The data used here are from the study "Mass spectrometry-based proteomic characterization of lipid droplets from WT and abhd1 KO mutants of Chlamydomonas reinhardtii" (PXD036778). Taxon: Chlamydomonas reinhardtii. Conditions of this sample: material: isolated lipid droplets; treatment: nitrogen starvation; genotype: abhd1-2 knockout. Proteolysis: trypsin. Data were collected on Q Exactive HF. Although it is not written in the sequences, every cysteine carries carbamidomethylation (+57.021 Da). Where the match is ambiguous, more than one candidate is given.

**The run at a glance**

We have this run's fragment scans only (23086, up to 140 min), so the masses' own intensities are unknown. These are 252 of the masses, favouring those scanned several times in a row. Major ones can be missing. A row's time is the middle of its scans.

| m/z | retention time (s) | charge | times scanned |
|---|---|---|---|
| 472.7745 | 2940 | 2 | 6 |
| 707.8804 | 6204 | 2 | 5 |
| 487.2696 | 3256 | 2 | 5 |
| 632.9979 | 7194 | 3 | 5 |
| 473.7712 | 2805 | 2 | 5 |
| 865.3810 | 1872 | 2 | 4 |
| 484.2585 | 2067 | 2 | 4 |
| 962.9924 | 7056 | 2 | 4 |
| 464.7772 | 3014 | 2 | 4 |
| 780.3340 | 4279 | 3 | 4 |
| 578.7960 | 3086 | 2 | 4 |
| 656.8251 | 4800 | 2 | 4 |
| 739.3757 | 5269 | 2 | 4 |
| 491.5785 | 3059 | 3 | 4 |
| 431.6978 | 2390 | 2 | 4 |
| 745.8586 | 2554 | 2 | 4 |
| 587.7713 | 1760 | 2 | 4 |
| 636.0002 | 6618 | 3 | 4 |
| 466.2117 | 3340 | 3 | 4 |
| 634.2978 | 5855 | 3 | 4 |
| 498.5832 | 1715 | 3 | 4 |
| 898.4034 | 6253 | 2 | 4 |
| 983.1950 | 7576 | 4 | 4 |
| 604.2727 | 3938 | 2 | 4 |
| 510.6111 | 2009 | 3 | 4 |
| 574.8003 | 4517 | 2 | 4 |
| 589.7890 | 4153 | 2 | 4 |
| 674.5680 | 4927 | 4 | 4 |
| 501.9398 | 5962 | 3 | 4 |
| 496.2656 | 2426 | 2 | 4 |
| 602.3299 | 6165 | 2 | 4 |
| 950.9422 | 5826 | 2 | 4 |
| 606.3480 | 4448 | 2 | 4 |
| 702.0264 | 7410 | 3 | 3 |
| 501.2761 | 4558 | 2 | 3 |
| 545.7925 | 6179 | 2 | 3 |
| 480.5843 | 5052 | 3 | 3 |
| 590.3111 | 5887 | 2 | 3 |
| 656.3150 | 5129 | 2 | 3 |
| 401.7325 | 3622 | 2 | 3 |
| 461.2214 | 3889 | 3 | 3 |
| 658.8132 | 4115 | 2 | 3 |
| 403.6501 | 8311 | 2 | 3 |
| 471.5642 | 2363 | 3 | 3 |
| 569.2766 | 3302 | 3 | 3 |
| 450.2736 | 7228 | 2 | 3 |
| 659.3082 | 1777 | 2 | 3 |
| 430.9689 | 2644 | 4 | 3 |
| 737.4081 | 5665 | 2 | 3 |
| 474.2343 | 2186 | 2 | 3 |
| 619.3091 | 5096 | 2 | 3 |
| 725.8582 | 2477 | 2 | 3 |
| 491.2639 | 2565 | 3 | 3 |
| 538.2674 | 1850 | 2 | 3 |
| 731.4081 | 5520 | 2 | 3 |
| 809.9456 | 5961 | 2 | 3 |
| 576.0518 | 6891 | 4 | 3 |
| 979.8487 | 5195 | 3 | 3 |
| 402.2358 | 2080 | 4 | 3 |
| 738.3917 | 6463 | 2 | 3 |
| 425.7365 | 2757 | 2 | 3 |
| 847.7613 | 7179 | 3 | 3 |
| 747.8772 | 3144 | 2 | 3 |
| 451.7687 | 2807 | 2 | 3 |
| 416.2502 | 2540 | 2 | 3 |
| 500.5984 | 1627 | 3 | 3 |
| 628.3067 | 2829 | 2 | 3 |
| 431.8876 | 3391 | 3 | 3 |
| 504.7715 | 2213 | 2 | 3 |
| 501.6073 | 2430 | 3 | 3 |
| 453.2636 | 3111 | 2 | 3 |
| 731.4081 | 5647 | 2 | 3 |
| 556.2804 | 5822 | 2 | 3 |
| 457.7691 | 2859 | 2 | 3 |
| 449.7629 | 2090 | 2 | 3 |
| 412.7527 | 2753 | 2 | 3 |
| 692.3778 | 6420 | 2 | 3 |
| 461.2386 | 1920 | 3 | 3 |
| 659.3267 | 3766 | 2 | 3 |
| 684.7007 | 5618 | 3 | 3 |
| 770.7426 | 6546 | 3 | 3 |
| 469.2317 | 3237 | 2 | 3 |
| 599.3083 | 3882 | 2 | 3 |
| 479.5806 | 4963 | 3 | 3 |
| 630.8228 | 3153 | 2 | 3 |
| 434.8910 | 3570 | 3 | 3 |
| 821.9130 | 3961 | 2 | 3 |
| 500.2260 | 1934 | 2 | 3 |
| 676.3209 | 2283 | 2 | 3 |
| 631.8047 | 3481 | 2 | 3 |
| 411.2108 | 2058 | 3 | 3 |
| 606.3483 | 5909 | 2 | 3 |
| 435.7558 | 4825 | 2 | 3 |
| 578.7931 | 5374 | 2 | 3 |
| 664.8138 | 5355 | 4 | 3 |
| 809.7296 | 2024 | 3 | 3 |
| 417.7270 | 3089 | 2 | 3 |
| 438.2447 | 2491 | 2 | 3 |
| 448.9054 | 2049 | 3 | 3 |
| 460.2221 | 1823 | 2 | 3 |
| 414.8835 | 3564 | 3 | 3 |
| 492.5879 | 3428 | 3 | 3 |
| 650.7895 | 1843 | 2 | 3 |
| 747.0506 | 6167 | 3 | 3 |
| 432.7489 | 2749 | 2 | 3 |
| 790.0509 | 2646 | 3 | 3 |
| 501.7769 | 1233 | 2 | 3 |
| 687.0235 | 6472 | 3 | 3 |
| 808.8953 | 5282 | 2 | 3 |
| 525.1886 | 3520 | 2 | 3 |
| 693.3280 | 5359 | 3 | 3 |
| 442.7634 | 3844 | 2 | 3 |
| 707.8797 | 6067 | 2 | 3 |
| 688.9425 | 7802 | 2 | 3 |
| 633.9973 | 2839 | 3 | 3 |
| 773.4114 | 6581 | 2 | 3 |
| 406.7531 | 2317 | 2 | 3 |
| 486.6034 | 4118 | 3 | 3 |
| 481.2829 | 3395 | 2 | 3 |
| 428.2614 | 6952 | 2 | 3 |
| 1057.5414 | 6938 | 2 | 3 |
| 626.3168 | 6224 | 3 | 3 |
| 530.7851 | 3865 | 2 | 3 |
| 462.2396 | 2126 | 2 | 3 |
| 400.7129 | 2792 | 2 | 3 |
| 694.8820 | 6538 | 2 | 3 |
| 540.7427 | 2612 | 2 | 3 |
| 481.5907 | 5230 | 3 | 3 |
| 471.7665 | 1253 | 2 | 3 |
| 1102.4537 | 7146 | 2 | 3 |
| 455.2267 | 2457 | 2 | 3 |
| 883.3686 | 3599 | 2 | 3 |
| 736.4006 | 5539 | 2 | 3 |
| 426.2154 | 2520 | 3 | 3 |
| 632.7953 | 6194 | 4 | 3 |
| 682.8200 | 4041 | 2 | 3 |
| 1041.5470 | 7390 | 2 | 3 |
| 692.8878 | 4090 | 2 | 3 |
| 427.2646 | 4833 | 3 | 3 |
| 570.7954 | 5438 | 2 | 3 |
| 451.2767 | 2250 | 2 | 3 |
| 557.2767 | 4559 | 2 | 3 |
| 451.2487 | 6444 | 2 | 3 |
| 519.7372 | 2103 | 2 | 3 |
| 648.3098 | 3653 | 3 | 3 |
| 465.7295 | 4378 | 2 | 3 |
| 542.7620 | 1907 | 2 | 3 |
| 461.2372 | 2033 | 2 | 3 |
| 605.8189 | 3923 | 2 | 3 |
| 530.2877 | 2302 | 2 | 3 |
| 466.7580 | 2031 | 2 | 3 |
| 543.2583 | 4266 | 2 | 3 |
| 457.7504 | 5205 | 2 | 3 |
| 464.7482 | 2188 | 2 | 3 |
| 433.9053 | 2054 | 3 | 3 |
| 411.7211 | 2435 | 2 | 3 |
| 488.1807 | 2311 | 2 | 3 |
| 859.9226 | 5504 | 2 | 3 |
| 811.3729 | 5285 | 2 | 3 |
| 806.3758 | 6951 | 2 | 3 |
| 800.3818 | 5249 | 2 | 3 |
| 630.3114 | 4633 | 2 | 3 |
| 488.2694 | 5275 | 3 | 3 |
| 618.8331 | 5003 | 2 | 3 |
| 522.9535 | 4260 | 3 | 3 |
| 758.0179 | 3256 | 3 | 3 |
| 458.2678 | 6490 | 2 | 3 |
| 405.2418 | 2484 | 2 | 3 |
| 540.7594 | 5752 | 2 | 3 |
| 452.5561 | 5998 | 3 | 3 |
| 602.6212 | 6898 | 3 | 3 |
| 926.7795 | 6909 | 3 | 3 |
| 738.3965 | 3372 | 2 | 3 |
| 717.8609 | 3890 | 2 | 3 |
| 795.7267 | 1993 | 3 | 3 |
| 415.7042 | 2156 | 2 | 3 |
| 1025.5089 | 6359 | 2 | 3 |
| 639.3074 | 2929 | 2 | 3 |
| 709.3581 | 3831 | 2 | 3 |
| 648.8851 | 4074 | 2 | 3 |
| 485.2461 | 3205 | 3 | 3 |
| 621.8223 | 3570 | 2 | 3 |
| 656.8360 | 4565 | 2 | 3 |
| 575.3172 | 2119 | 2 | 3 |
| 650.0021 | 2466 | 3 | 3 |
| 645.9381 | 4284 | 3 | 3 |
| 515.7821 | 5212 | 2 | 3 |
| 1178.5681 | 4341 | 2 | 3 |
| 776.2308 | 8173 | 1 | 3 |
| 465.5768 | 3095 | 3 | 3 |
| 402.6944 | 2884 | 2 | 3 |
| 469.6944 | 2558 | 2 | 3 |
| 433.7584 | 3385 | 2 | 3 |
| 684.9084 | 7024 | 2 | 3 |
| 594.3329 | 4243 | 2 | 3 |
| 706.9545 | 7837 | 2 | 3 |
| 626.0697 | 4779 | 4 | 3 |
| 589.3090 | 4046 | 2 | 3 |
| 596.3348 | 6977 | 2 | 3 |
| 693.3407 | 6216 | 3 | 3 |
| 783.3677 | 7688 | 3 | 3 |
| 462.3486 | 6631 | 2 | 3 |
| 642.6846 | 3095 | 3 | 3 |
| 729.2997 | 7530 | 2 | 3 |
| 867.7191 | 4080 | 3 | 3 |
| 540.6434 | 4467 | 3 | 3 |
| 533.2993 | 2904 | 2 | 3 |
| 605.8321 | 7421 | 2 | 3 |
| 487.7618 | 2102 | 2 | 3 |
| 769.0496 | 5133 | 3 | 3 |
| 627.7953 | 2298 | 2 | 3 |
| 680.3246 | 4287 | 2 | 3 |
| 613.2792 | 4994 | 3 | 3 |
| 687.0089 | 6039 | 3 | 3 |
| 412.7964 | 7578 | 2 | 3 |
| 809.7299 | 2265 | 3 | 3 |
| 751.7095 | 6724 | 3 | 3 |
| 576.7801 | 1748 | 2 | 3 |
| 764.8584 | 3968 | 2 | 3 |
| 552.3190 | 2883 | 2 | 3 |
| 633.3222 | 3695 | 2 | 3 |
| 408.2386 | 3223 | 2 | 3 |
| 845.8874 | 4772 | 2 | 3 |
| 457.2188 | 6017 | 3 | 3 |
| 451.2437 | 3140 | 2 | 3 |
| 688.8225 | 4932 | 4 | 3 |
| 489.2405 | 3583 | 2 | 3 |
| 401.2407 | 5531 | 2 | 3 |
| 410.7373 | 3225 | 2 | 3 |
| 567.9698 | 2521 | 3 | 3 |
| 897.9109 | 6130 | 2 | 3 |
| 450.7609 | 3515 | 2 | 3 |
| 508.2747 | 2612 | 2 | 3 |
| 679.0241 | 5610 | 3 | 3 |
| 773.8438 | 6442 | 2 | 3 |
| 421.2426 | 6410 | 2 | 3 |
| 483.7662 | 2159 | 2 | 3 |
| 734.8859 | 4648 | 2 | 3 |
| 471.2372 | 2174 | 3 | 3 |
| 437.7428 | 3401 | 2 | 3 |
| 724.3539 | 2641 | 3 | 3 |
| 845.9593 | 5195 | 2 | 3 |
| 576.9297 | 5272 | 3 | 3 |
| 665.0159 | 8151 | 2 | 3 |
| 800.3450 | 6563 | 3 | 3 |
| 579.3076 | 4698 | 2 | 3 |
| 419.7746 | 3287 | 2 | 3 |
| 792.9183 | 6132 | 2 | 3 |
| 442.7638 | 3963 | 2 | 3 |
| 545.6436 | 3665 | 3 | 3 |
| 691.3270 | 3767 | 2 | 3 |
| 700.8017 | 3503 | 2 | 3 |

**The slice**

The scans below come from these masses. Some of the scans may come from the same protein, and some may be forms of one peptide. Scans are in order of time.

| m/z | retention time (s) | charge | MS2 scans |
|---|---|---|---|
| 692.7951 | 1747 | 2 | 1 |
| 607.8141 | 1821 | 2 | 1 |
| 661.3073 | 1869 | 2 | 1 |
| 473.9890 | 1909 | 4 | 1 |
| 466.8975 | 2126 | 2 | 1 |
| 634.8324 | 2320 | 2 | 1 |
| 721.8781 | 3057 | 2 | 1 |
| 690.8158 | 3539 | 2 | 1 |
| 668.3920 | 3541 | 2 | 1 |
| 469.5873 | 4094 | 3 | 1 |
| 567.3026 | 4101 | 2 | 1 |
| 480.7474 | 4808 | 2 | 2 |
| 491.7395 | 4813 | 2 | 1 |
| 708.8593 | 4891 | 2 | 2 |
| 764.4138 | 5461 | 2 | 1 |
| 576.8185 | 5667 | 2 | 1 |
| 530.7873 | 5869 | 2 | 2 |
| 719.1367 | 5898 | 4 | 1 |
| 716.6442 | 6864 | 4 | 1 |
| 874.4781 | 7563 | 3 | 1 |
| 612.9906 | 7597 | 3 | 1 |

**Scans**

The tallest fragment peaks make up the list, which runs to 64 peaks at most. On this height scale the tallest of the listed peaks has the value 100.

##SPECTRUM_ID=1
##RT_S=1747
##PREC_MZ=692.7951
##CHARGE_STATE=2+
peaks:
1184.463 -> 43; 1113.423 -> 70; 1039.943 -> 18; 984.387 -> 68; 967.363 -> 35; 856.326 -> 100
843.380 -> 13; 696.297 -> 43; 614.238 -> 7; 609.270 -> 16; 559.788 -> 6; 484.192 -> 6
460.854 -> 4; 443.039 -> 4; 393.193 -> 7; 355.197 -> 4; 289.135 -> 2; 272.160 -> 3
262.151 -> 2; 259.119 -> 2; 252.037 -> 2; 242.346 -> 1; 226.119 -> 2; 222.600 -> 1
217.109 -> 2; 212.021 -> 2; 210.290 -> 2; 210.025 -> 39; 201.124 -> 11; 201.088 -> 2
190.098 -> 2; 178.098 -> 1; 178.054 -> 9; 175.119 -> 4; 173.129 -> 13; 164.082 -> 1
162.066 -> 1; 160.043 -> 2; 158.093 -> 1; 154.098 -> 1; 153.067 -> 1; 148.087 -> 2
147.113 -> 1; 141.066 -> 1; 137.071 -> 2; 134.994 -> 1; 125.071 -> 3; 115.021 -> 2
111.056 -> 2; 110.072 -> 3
Rank 1: SLAEQCSSEMSR (99%)
Fragment assignments: 175.119 [y1]; 262.151 [y2]; 393.193 [y3]; 609.270 [y5]; 696.297 [y6]; 856.326 [y7]; 984.387 [y8]; 1113.423 [y9]; 1184.463 [y10]; 201.124 [b2]; 272.160 [b3]; 158.093 [y1-NH3]; 967.363 [y8-NH3]; 484.192 [y8-NH3++]; 173.129 [a2]; 201.088 [AE internal]

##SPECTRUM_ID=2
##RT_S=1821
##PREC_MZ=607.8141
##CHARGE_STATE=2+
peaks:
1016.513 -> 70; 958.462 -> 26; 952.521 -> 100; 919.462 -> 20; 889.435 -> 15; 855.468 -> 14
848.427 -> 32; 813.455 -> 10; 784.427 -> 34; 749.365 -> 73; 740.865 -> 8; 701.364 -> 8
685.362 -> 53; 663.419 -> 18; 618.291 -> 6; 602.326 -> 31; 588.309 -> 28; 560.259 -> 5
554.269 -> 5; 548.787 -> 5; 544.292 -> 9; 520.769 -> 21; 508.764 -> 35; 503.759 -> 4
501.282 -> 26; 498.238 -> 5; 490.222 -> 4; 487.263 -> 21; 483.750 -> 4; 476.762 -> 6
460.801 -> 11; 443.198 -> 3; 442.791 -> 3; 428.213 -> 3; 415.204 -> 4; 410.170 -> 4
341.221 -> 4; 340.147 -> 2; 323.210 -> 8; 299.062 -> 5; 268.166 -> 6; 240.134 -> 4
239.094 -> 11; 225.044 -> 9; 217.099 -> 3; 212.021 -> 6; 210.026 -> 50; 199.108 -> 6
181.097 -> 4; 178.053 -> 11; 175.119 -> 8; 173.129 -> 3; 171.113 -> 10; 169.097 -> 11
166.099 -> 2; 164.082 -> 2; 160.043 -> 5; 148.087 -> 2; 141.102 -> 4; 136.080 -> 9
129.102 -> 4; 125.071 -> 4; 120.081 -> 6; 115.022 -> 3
Rank 1: PTPAVM(+15.99)TPTGAR (99%)
Fragment assignments: 175.119 [y1]; 501.282 [y5]; 602.326 [y6]; 749.365 [y7]; 848.427 [y8]; 919.462 [y9]; 1016.513 [y10]; 508.764 [y10++]; 199.108 [b2]; 685.362 [y7-CH4SO]; 784.427 [y8-CH4SO]; 855.468 [y9-CH4SO]; 952.521 [y10-CH4SO]; 476.762 [y10-CH4SO++]; 181.097 [b2-H2O]; 171.113 [a2]; 268.166 [a3]; 415.204 [PAVM(+15.99) internal]

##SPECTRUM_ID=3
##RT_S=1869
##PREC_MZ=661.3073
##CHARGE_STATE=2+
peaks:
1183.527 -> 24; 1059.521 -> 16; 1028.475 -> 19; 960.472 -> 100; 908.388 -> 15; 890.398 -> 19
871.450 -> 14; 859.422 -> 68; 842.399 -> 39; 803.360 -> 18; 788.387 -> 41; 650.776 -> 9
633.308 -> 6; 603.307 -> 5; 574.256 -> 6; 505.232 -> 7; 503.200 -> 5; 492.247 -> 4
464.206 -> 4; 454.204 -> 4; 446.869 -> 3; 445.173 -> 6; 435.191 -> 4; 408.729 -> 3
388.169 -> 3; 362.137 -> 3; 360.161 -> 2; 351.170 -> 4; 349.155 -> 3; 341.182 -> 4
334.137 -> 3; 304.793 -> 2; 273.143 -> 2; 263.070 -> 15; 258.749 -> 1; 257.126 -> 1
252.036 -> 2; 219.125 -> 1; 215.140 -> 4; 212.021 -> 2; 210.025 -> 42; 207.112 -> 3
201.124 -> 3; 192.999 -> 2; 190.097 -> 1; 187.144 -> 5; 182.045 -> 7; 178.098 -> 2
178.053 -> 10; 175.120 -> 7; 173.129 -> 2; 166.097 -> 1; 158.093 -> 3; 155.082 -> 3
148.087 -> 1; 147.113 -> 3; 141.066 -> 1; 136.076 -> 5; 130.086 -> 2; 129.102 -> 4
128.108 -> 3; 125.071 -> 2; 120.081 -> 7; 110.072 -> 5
Rank 1: DM(+15.99)VTAGQVEEAR (98%)
Fragment assignments: 175.120 [y1]; 603.307 [y5]; 788.387 [y7]; 859.422 [y8]; 960.472 [y9]; 263.070 [b2]; 362.137 [b3]; 158.093 [y1-NH3]; 842.399 [y8-NH3]; 445.173 [b4-H2O]; 334.137 [a3]; 173.129 [VT-CO internal]; 201.124 [VT internal]; 257.126 [AGQ internal]

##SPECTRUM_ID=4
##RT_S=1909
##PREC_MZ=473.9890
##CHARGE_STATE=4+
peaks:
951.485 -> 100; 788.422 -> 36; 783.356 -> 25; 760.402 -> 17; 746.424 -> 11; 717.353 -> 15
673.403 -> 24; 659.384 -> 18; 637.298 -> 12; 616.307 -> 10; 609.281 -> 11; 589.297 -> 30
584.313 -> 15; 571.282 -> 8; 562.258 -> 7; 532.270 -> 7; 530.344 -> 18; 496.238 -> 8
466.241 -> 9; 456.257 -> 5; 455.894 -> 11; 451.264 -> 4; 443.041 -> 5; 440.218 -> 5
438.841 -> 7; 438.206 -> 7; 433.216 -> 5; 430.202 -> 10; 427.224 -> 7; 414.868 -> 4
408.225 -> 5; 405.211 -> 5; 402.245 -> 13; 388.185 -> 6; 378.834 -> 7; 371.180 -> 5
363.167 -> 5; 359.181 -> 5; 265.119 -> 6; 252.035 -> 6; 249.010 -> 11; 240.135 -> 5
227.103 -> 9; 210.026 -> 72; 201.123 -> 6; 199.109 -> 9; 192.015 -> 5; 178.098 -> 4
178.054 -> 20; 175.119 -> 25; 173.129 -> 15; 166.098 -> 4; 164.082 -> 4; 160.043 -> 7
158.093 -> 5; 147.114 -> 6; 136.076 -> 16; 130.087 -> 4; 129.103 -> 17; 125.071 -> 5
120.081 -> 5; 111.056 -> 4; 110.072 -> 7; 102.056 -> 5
Rank 1: SLKDGSQPEYEEKLNR (99%)
Fragment assignments: 175.119 [y1]; 402.245 [y3]; 530.344 [y4]; 659.384 [y5]; 788.422 [y6]; 951.485 [y7]; 589.297 [y9++]; 201.123 [b2]; 158.093 [y1-NH3]; 427.224 [b4-NH3]; 571.282 [b6-NH3]; 609.281 [b11-NH3++]; 173.129 [a2]; 388.185 [KDGS internal]; 102.056 [immonium E]; 136.076 [immonium Y]

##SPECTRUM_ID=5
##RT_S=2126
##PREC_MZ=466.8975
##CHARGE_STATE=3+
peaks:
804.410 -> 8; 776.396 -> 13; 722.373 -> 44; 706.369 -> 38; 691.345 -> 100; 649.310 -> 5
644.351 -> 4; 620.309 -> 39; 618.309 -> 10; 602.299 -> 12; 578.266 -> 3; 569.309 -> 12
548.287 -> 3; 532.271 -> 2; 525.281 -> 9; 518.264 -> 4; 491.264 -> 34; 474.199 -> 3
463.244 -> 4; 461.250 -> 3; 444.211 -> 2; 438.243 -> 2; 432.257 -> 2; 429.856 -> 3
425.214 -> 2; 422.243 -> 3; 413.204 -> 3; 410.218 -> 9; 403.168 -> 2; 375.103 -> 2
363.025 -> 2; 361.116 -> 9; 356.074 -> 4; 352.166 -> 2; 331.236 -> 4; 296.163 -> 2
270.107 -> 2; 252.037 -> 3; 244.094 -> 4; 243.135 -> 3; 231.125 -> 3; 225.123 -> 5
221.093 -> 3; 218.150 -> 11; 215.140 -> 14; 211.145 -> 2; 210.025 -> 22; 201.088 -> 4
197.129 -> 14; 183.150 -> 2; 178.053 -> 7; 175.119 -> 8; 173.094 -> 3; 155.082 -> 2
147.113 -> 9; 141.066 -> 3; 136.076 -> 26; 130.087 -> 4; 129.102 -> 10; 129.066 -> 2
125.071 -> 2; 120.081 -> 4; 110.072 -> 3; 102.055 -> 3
Rank 1: YGEGASKHFGFAK (99%)
Fragment assignments: 147.113 [y1]; 218.150 [y2]; 422.243 [y4]; 569.309 [y5]; 706.369 [y6]; 461.250 [y8++]; 525.281 [y10++]; 618.309 [y12++]; 221.093 [b2]; 129.102 [y1-H2O]; 130.087 [y1-NH3]; 244.094 [GEG internal]; 352.166 [FGF internal]; 102.055 [immonium E]; 110.072 [immonium H]; 120.081 [immonium F]; 136.076 [immonium Y]

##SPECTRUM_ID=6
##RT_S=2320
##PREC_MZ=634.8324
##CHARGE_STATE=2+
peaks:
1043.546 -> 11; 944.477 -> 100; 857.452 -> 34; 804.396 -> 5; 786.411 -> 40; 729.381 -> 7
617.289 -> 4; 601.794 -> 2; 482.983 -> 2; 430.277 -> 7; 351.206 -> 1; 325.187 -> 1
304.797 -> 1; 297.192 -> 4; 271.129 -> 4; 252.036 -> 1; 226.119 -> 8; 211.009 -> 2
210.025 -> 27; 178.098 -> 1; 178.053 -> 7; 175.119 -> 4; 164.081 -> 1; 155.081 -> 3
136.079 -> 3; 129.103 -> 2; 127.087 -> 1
Rank 1: GPAVSAGPSDAAIR (99%)
Fragment assignments: 175.119 [y1]; 430.277 [y4]; 786.411 [y8]; 857.452 [y9]; 944.477 [y10]; 1043.546 [y11]; 155.081 [b2]; 226.119 [b3]; 325.187 [b4]; 127.087 [a2]; 297.192 [a4]

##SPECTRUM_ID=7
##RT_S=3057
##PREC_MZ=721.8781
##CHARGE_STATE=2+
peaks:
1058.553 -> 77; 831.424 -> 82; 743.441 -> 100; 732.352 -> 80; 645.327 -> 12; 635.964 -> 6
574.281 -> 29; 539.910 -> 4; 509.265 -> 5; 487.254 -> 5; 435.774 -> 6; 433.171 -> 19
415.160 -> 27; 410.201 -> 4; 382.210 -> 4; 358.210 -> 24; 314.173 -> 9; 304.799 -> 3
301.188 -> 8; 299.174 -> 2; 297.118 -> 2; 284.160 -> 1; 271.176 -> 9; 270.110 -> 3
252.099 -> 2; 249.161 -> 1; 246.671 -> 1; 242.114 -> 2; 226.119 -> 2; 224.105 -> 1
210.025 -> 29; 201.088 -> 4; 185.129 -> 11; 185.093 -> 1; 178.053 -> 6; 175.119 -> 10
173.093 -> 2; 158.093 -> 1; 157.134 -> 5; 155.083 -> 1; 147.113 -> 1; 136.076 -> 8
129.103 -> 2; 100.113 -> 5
Rank 1: LAEAGGLVSASEGPGK (99%)
Fragment assignments: 147.113 [y1]; 301.188 [y3]; 358.210 [y4]; 487.254 [y5]; 574.281 [y6]; 645.327 [y7]; 732.352 [y8]; 831.424 [y9]; 1058.553 [y12]; 185.129 [b2]; 314.173 [b3]; 129.103 [y1-H2O]; 284.160 [y3-NH3]; 157.134 [a2]; 155.083 [GP internal]; 173.093 [AE-CO internal]; 201.088 [AE internal]; 299.174 [AGGL internal]

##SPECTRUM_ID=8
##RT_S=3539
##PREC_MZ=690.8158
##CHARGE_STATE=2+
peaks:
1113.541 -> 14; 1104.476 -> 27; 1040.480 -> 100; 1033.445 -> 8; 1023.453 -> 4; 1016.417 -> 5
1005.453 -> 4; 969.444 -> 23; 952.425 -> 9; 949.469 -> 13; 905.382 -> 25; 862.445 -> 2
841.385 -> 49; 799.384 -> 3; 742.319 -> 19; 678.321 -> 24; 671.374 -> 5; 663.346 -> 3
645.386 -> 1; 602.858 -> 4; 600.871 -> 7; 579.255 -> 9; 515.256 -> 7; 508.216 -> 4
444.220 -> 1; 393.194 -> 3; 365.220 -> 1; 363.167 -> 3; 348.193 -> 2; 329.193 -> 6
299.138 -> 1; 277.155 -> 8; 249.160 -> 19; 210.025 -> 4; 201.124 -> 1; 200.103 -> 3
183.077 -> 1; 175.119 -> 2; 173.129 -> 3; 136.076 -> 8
Rank 1: YIAQYYADM(+15.99)AR (99%)
Fragment assignments: 175.119 [y1]; 393.194 [y3]; 508.216 [y4]; 579.255 [y5]; 742.319 [y6]; 905.382 [y7]; 1033.445 [y8]; 1104.476 [y9]; 277.155 [b2]; 348.193 [b3]; 329.193 [y3-CH4SO]; 444.220 [y4-CH4SO]; 515.256 [y5-CH4SO]; 678.321 [y6-CH4SO]; 841.385 [y7-CH4SO]; 969.444 [y8-CH4SO]; 1016.417 [y8-NH3]; 1040.480 [y9-CH4SO]; 249.160 [a2]; 363.167 [AQY internal]; 136.076 [immonium Y]

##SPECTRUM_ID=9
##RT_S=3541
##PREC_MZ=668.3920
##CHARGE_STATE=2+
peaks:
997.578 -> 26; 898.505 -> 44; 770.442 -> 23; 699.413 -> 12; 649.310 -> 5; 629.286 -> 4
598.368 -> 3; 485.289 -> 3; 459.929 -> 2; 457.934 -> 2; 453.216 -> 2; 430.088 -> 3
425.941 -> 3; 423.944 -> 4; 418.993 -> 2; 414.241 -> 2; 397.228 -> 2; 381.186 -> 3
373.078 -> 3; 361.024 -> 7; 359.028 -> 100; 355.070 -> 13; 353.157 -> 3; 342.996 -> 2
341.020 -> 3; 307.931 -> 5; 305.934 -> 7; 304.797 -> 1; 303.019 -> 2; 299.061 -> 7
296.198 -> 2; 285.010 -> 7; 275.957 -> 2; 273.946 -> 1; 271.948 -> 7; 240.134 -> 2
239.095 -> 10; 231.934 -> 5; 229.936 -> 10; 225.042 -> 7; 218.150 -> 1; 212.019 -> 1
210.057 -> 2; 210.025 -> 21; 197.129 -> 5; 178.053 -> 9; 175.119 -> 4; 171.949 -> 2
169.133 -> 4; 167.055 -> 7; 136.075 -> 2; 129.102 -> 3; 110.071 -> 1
Rank 1: AAPVVQATLAPAAR (99%)
Fragment assignments: 175.119 [y1]; 414.241 [y4]; 485.289 [y5]; 598.368 [y6]; 699.413 [y7]; 770.442 [y8]; 898.505 [y9]; 997.578 [y10]; 240.134 [b3]; 296.198 [PVV internal]

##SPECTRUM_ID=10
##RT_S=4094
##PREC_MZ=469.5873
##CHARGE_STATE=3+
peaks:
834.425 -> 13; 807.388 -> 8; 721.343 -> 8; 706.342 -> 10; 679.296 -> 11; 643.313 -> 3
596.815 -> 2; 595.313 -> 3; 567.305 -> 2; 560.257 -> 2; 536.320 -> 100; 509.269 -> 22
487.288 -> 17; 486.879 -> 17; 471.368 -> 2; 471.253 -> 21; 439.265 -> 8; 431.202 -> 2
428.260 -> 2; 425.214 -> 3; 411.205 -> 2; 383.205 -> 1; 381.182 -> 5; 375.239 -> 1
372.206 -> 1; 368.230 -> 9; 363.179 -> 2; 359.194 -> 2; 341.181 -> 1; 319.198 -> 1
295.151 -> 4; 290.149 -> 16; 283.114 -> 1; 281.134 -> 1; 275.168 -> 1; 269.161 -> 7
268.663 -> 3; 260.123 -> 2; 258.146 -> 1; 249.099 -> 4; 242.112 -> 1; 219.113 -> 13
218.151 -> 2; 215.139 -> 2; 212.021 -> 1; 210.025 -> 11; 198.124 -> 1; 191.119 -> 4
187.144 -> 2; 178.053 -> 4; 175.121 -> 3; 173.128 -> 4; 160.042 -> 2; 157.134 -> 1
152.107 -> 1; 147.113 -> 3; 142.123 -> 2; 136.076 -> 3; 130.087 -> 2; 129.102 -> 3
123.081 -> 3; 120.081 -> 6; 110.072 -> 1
Rank 1: LTTSAVLPDPATAK + a sodium ion in place of a proton (+21.982 Da) (site open) (40%); or none of these (60%)
Fragment assignments: 147.113 [y1]; 218.151 [y2]; 319.198 [y3]; 487.288 [y5]; 721.343 [y7]; 834.425 [y8]; 596.815 [y12++]; 215.139 [b2]; 129.102 [y1-H2O]; 130.087 [y1-NH3]; 187.144 [a2]

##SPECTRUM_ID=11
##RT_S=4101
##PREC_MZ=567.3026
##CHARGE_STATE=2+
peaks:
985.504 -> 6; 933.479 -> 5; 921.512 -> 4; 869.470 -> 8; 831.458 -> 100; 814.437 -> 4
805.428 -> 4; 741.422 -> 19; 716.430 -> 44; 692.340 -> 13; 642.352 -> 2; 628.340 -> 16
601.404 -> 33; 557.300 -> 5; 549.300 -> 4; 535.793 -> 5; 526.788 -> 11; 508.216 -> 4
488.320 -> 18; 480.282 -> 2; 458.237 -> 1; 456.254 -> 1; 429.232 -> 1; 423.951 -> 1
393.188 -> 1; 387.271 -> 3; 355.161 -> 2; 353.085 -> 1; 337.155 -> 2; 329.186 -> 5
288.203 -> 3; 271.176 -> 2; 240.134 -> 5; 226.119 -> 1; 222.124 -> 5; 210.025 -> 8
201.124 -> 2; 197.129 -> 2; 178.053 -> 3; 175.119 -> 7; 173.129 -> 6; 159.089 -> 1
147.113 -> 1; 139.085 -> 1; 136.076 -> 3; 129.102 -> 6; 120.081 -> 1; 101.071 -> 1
Rank 1: SIQLALDM(+15.99)AR (99%)
Fragment assignments: 175.119 [y1]; 393.188 [y3]; 508.216 [y4]; 692.340 [y6]; 805.428 [y7]; 933.479 [y8]; 201.124 [b2]; 329.186 [b3]; 741.422 [b7]; 557.300 [y5-CH4SO]; 628.340 [y6-CH4SO]; 458.237 [y8-H2O++]; 173.129 [a2]; 101.071 [immonium Q]

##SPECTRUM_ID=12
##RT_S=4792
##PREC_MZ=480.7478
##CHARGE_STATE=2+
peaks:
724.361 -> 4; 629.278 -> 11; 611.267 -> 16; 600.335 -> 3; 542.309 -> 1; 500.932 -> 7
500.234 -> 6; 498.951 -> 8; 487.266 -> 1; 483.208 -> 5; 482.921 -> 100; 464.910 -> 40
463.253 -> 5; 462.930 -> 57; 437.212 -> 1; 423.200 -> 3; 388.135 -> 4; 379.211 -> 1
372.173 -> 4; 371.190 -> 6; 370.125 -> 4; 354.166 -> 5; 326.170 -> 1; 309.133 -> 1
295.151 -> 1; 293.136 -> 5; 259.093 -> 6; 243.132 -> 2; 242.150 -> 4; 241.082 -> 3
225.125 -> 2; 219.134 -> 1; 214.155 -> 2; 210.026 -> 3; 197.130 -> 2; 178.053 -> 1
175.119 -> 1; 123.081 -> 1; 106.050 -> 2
Rank 1: QLEEELLS (99%)
Fragment assignments: 106.050 [y1]; 219.134 [y2]; 242.150 [b2]; 371.190 [b3]; 500.234 [b4]; 629.278 [b5]; 225.125 [b2-NH3]; 354.166 [b3-NH3]; 483.208 [b4-NH3]; 611.267 [b5-H2O]; 724.361 [b6-H2O]; 214.155 [a2]

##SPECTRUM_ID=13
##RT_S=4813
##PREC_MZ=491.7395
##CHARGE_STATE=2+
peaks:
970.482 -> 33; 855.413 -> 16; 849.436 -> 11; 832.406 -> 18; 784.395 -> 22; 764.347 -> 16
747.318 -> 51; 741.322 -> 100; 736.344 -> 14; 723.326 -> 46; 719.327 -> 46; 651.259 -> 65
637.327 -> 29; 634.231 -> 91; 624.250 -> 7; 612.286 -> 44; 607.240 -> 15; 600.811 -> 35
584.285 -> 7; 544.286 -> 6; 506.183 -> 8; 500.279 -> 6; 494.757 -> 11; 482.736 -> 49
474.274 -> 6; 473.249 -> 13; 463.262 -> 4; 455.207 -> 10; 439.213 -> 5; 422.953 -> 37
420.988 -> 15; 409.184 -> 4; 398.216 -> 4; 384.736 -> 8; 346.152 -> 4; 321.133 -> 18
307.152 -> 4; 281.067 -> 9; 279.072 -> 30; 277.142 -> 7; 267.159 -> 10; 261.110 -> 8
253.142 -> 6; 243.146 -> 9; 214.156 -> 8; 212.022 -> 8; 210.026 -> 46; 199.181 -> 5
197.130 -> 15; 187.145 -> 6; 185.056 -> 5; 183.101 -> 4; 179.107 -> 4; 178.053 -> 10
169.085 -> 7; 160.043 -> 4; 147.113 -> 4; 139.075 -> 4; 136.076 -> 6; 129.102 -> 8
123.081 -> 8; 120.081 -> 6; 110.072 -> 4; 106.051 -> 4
Rank 1: QLEEELLS + a sodium ion in place of a proton (+21.982 Da) (site open) (90%)
Fragment assignments: 106.051 [y1]; 612.286 [y5]; 741.322 [y6]; 651.259 [b5]; 764.347 [b6]; 723.326 [y6-H2O]; 634.231 [b5-NH3]; 747.318 [b6-NH3]; 214.156 [a2]; 736.344 [a6]; 482.736 [prec-H2O++]

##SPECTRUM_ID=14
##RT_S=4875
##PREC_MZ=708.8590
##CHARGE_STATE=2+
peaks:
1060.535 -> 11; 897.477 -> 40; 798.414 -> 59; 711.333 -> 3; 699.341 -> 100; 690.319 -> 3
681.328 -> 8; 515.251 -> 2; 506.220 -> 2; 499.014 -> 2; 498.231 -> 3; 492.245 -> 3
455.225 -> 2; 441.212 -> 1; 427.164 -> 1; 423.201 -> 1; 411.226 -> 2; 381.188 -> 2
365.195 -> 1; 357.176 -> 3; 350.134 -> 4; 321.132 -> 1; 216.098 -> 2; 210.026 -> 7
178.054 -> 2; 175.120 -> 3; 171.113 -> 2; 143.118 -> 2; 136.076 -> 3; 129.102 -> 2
Rank 1: GLADYVVPSPGADR (99%)
Fragment assignments: 175.120 [y1]; 515.251 [y5]; 699.341 [y7]; 798.414 [y8]; 897.477 [y9]; 1060.535 [y10]; 171.113 [b2]; 357.176 [b4]; 498.231 [y5-NH3]; 681.328 [y7-H2O]; 143.118 [a2]; 350.134 [ADY internal]; 136.076 [immonium Y]

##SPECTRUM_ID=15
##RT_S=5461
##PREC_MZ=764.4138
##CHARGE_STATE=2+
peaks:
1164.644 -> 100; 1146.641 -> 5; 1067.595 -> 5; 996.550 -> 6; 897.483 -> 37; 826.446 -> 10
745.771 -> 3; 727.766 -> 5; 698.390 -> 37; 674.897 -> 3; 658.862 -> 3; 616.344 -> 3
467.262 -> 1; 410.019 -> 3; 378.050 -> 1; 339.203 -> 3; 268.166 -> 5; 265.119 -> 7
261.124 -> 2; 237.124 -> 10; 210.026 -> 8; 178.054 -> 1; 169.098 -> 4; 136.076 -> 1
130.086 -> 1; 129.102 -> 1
Rank 1: no reliable match

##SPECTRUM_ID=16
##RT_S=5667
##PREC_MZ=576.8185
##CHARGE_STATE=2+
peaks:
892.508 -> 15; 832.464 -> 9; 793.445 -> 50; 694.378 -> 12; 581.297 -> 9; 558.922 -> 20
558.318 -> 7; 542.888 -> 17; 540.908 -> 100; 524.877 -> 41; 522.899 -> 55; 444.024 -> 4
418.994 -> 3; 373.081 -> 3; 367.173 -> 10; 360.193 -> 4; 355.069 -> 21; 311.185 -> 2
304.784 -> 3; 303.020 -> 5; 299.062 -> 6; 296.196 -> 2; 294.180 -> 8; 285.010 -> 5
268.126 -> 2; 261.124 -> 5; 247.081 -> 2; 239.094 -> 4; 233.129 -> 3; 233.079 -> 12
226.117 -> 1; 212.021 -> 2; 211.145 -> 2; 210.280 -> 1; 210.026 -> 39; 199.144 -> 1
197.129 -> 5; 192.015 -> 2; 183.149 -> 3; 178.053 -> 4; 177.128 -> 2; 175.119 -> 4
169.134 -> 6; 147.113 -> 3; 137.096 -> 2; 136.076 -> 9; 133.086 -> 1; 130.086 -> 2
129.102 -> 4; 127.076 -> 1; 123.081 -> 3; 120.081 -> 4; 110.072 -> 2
Rank 1: YPVVLSAEFK (99%)
Fragment assignments: 147.113 [y1]; 294.180 [y2]; 581.297 [y5]; 694.378 [y6]; 793.445 [y7]; 892.508 [y8]; 261.124 [b2]; 360.193 [b3]; 129.102 [y1-H2O]; 130.086 [y1-NH3]; 233.129 [a2]; 296.196 [PVV internal]; 120.081 [immonium F]; 136.076 [immonium Y]

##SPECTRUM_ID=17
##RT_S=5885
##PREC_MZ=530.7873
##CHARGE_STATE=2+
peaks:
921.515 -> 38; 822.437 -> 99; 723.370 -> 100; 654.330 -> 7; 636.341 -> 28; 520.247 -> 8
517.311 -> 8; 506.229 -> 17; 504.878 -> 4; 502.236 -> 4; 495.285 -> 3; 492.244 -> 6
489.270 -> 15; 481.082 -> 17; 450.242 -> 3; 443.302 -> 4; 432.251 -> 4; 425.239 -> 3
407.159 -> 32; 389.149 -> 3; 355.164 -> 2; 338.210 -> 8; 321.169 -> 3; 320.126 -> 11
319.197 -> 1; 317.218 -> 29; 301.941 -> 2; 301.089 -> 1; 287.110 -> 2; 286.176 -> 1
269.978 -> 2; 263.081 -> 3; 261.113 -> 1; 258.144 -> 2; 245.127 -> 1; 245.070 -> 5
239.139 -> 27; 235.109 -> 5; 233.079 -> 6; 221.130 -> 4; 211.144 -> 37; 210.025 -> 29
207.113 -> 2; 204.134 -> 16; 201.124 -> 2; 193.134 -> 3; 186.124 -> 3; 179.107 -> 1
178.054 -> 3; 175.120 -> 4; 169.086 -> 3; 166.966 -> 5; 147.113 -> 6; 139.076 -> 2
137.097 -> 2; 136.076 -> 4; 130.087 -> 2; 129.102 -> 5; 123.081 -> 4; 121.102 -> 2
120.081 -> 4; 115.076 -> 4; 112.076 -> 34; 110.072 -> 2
Rank 1: (+42.01)-PVVSFGDIGK (99%)
Fragment assignments: 147.113 [y1]; 204.134 [y2]; 317.218 [y3]; 432.251 [y4]; 489.270 [y5]; 636.341 [y6]; 723.370 [y7]; 822.437 [y8]; 921.515 [y9]; 239.139 [b2]; 338.210 [b3]; 425.239 [b4]; 129.102 [y1-H2O]; 130.087 [y1-NH3]; 186.124 [y2-H2O]; 221.130 [b2-H2O]; 112.076 [a1]; 211.144 [a2]; 207.113 [SF-CO internal]; 235.109 [SF internal]; 286.176 [VVS internal]; 320.126 [FGD internal]; 407.159 [SFGD internal]; 120.081 [immonium F]

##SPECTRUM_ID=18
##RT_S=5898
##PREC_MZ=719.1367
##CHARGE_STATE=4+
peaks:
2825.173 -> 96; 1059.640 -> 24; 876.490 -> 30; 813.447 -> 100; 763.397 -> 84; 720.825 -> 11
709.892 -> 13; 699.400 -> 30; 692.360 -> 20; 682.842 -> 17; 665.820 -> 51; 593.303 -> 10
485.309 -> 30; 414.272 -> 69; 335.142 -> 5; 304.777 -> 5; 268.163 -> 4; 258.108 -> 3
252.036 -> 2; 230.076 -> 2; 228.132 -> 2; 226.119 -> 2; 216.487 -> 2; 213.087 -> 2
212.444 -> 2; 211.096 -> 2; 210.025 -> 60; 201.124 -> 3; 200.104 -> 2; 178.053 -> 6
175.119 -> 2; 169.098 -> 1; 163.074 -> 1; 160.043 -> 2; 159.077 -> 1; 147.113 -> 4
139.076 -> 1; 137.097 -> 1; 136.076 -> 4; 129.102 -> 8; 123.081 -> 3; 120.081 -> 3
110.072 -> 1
Rank 1: KYSVDVALSPDNKVTATASINDVAPGIK (90%)
Fragment assignments: 147.113 [y1]; 414.272 [y4]; 485.309 [y5]; 699.400 [y7]; 813.447 [y8]; 593.303 [b5]; 692.360 [b6]; 763.397 [b7]; 876.490 [b8]; 129.102 [y1-H2O]; 159.077 [AS internal]; 169.098 [AP internal]; 201.124 [LS internal]; 213.087 [PD internal]; 226.119 [APG internal]; 230.076 [DN internal]; 268.163 [VAP internal]; 136.076 [immonium Y]

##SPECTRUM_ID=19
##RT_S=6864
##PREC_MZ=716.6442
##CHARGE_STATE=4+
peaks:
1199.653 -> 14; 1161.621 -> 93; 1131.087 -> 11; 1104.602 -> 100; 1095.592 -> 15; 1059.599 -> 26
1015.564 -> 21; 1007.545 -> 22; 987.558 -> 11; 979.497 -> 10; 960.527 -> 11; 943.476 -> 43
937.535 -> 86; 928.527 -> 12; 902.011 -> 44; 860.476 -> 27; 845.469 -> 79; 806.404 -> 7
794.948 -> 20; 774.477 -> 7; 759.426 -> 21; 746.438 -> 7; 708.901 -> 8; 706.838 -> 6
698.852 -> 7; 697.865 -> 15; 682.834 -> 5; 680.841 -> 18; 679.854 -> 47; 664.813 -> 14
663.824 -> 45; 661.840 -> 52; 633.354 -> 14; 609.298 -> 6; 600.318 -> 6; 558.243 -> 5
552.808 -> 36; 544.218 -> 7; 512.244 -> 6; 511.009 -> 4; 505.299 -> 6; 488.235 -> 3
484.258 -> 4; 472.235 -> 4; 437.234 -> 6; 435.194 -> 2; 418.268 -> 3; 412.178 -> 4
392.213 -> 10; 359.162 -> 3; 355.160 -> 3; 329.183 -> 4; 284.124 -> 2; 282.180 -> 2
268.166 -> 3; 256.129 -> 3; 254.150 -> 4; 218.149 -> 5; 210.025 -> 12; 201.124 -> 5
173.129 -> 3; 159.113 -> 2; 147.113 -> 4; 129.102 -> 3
Rank 1: LSVSSTTASGVALTATTVQKADKVEASLK (90%)
Fragment assignments: 147.113 [y1]; 418.268 [y4]; 774.477 [y7]; 960.527 [y9]; 708.901 [y13++]; 759.426 [y14++]; 794.948 [y15++]; 845.469 [y16++]; 902.011 [y17++]; 937.535 [y18++]; 1015.564 [y20++]; 201.124 [b2]; 129.102 [y1-H2O]; 1199.653 [y11-NH3]; 928.527 [y18-H2O++]; 282.180 [b3-H2O]; 173.129 [a2]; 472.235 [DKVE internal]
Probably mixed in: ASLGPFNIQISSAK [z=2] - 218.149 [y2]; 329.183 [b4]; 392.213 [y4]; 505.299 [y5]; 633.354 [y6]; 746.438 [y7]; 860.476 [y8]; 1007.545 [y9]; 1104.602 [y10]; 1161.621 [y11]

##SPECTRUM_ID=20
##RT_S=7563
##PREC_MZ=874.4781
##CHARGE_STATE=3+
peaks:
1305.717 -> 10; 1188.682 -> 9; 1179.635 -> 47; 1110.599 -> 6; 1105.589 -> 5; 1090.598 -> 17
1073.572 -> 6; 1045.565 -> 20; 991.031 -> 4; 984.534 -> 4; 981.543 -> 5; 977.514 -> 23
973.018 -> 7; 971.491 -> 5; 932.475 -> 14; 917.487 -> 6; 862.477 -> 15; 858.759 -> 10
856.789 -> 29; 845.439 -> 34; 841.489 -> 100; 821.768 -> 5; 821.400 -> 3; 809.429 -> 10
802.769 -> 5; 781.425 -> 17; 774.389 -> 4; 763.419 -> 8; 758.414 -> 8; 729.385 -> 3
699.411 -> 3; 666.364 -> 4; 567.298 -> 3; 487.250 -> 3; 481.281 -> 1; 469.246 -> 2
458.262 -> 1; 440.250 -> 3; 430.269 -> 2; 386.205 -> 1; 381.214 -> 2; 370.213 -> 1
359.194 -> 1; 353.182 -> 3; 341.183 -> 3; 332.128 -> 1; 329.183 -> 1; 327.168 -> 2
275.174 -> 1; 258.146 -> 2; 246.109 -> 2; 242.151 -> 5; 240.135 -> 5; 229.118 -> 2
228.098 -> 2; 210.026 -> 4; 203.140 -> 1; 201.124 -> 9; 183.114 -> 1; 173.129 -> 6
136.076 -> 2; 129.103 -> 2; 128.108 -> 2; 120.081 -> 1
Rank 1: VTGSLQLQATDLSKPVKYGFAVDLA (90%)
Fragment assignments: 203.140 [y2]; 1179.635 [y11]; 862.477 [y16++]; 201.124 [b2]; 258.146 [b3]; 458.262 [b5]; 699.411 [b7]; 1073.572 [y20-H2O++]; 183.114 [b2-H2O]; 240.135 [b3-H2O]; 327.168 [b4-H2O]; 440.250 [b5-H2O]; 981.543 [b10-H2O]; 173.129 [a2]; 430.269 [a5]; 228.098 [TGS-H2O internal]; 246.109 [TGS internal]; 329.183 [SLQ internal]; 359.194 [TGSL internal]; 370.213 [QLQ internal]; 386.205 [GSLQ internal]; 120.081 [immonium F]; 136.076 [immonium Y]

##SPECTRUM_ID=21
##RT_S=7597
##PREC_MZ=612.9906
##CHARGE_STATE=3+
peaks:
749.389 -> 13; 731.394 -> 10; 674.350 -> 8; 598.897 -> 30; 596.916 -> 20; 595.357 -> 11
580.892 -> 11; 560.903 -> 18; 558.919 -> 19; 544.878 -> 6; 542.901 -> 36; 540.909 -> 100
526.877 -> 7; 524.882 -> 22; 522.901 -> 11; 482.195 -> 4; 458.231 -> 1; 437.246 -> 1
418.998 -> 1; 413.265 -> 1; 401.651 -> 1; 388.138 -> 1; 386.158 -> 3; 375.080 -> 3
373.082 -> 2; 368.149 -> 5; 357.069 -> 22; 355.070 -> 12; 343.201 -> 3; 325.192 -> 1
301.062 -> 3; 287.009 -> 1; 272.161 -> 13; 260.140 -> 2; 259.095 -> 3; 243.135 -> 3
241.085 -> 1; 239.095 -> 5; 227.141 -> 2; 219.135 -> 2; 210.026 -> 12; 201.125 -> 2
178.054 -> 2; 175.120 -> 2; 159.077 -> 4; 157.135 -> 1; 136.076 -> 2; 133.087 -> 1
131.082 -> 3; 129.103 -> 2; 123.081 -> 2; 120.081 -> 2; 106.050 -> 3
Rank 1: SALADKYKQLEEELLS (90%)
Fragment assignments: 106.050 [y1]; 219.135 [y2]; 159.077 [b2]; 272.161 [b3]; 343.201 [b4]; 458.231 [b5]; 749.389 [b7]; 201.125 [y2-H2O]; 325.192 [b4-H2O]; 131.082 [a2]; 136.076 [immonium Y]

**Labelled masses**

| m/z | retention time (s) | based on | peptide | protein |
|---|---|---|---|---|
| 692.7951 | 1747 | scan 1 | SLAEQCSSEMSR | Golgi apparatus protein 1 (A8JFZ2) |
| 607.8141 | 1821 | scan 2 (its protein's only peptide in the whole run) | PTPAVM(+15.99)TPTGAR | Uncharacterized protein (A0A2K3E251) (rests on one peptide) |
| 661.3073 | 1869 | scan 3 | DM(+15.99)VTAGQVEEAR | Proton pump-interactor 1 (A0A2K3DYI3) |
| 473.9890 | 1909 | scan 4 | SLKDGSQPEYEEKLNR | Proton pump-interactor 1 (A0A2K3DYI3) |
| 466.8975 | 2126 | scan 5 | YGEGASKHFGFAK | Uncharacterized protein (A8J7H8) |
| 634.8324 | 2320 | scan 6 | GPAVSAGPSDAAIR | SEC7 domain-containing protein (A0A2K3DE29) |
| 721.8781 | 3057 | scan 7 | LAEAGGLVSASEGPGK | C-CAP/cofactor C-like domain-containing protein (A0A2K3DZ21) |
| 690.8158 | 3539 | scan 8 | YIAQYYADM(+15.99)AR | Uncharacterized protein (A8J7H8) |
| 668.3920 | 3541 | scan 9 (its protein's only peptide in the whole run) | AAPVVQATLAPAAR | Uncharacterized protein (A0A2K3DPK3) (rests on one peptide) |
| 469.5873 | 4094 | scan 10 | LTTSAVLPDPATAK with a sodium ion in place of a proton (+21.982 Da); the site is not settled (only a guess) | Uncharacterized protein (A8I528), if the peptide is right |
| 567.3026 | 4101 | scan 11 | SIQLALDM(+15.99)AR | Protein kinase domain-containing protein (A0A2K3D2U5) |
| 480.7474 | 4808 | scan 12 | QLEEELLS | Uncharacterized protein (A8J7H8) |
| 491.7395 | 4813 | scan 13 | QLEEELLS and a sodium ion in place of a proton (+21.982 Da), position not fixed by the fragments | Uncharacterized protein (A8J7H8) |
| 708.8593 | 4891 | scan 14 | GLADYVVPSPGADR | DUF1214 domain-containing protein (A0A2K3E602) |
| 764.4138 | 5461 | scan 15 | unassigned | - |
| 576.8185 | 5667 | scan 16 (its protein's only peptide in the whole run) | YPVVLSAEFK | MaoC-like domain-containing protein (A0A2K3DP55) (rests on one peptide) |
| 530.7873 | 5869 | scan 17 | (+42.01)-PVVSFGDIGK | Uncharacterized protein (A8I528) |
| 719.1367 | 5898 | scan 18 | KYSVDVALSPDNKVTATASINDVAPGIK | Uncharacterized protein (A8I528) |
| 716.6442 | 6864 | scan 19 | LSVSSTTASGVALTATTVQKADKVEASLK | Uncharacterized protein (A8I528) |
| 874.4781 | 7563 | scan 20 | VTGSLQLQATDLSKPVKYGFAVDLA | Uncharacterized protein (A8I528) |
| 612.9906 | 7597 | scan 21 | SALADKYKQLEEELLS | Uncharacterized protein (A8J7H8) |

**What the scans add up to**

- Scans 3 and 4: 2 peptides of Proton pump-interactor 1 (CHLRE_03g194350v5, A0A2K3DYI3). These scans cover residues 120-135 and 312-323 of its 652 residues.
- Scans 5, 8, 12, 13 and 21: 4 peptides of Uncharacterized protein (CHLRE_03g157700v5, A8J7H8). These scans cover residues 22-34, 60-70 and 81-96 of its 96 residues.
- Scans 17, 18, 19 and 20: 4 peptides of Uncharacterized protein (CHLRE_05g241950v5, A8I528). These scans cover residues 2-11, 32-60, 67-94 and 252-276 of its 276 residues. Scan 10 may belong here too.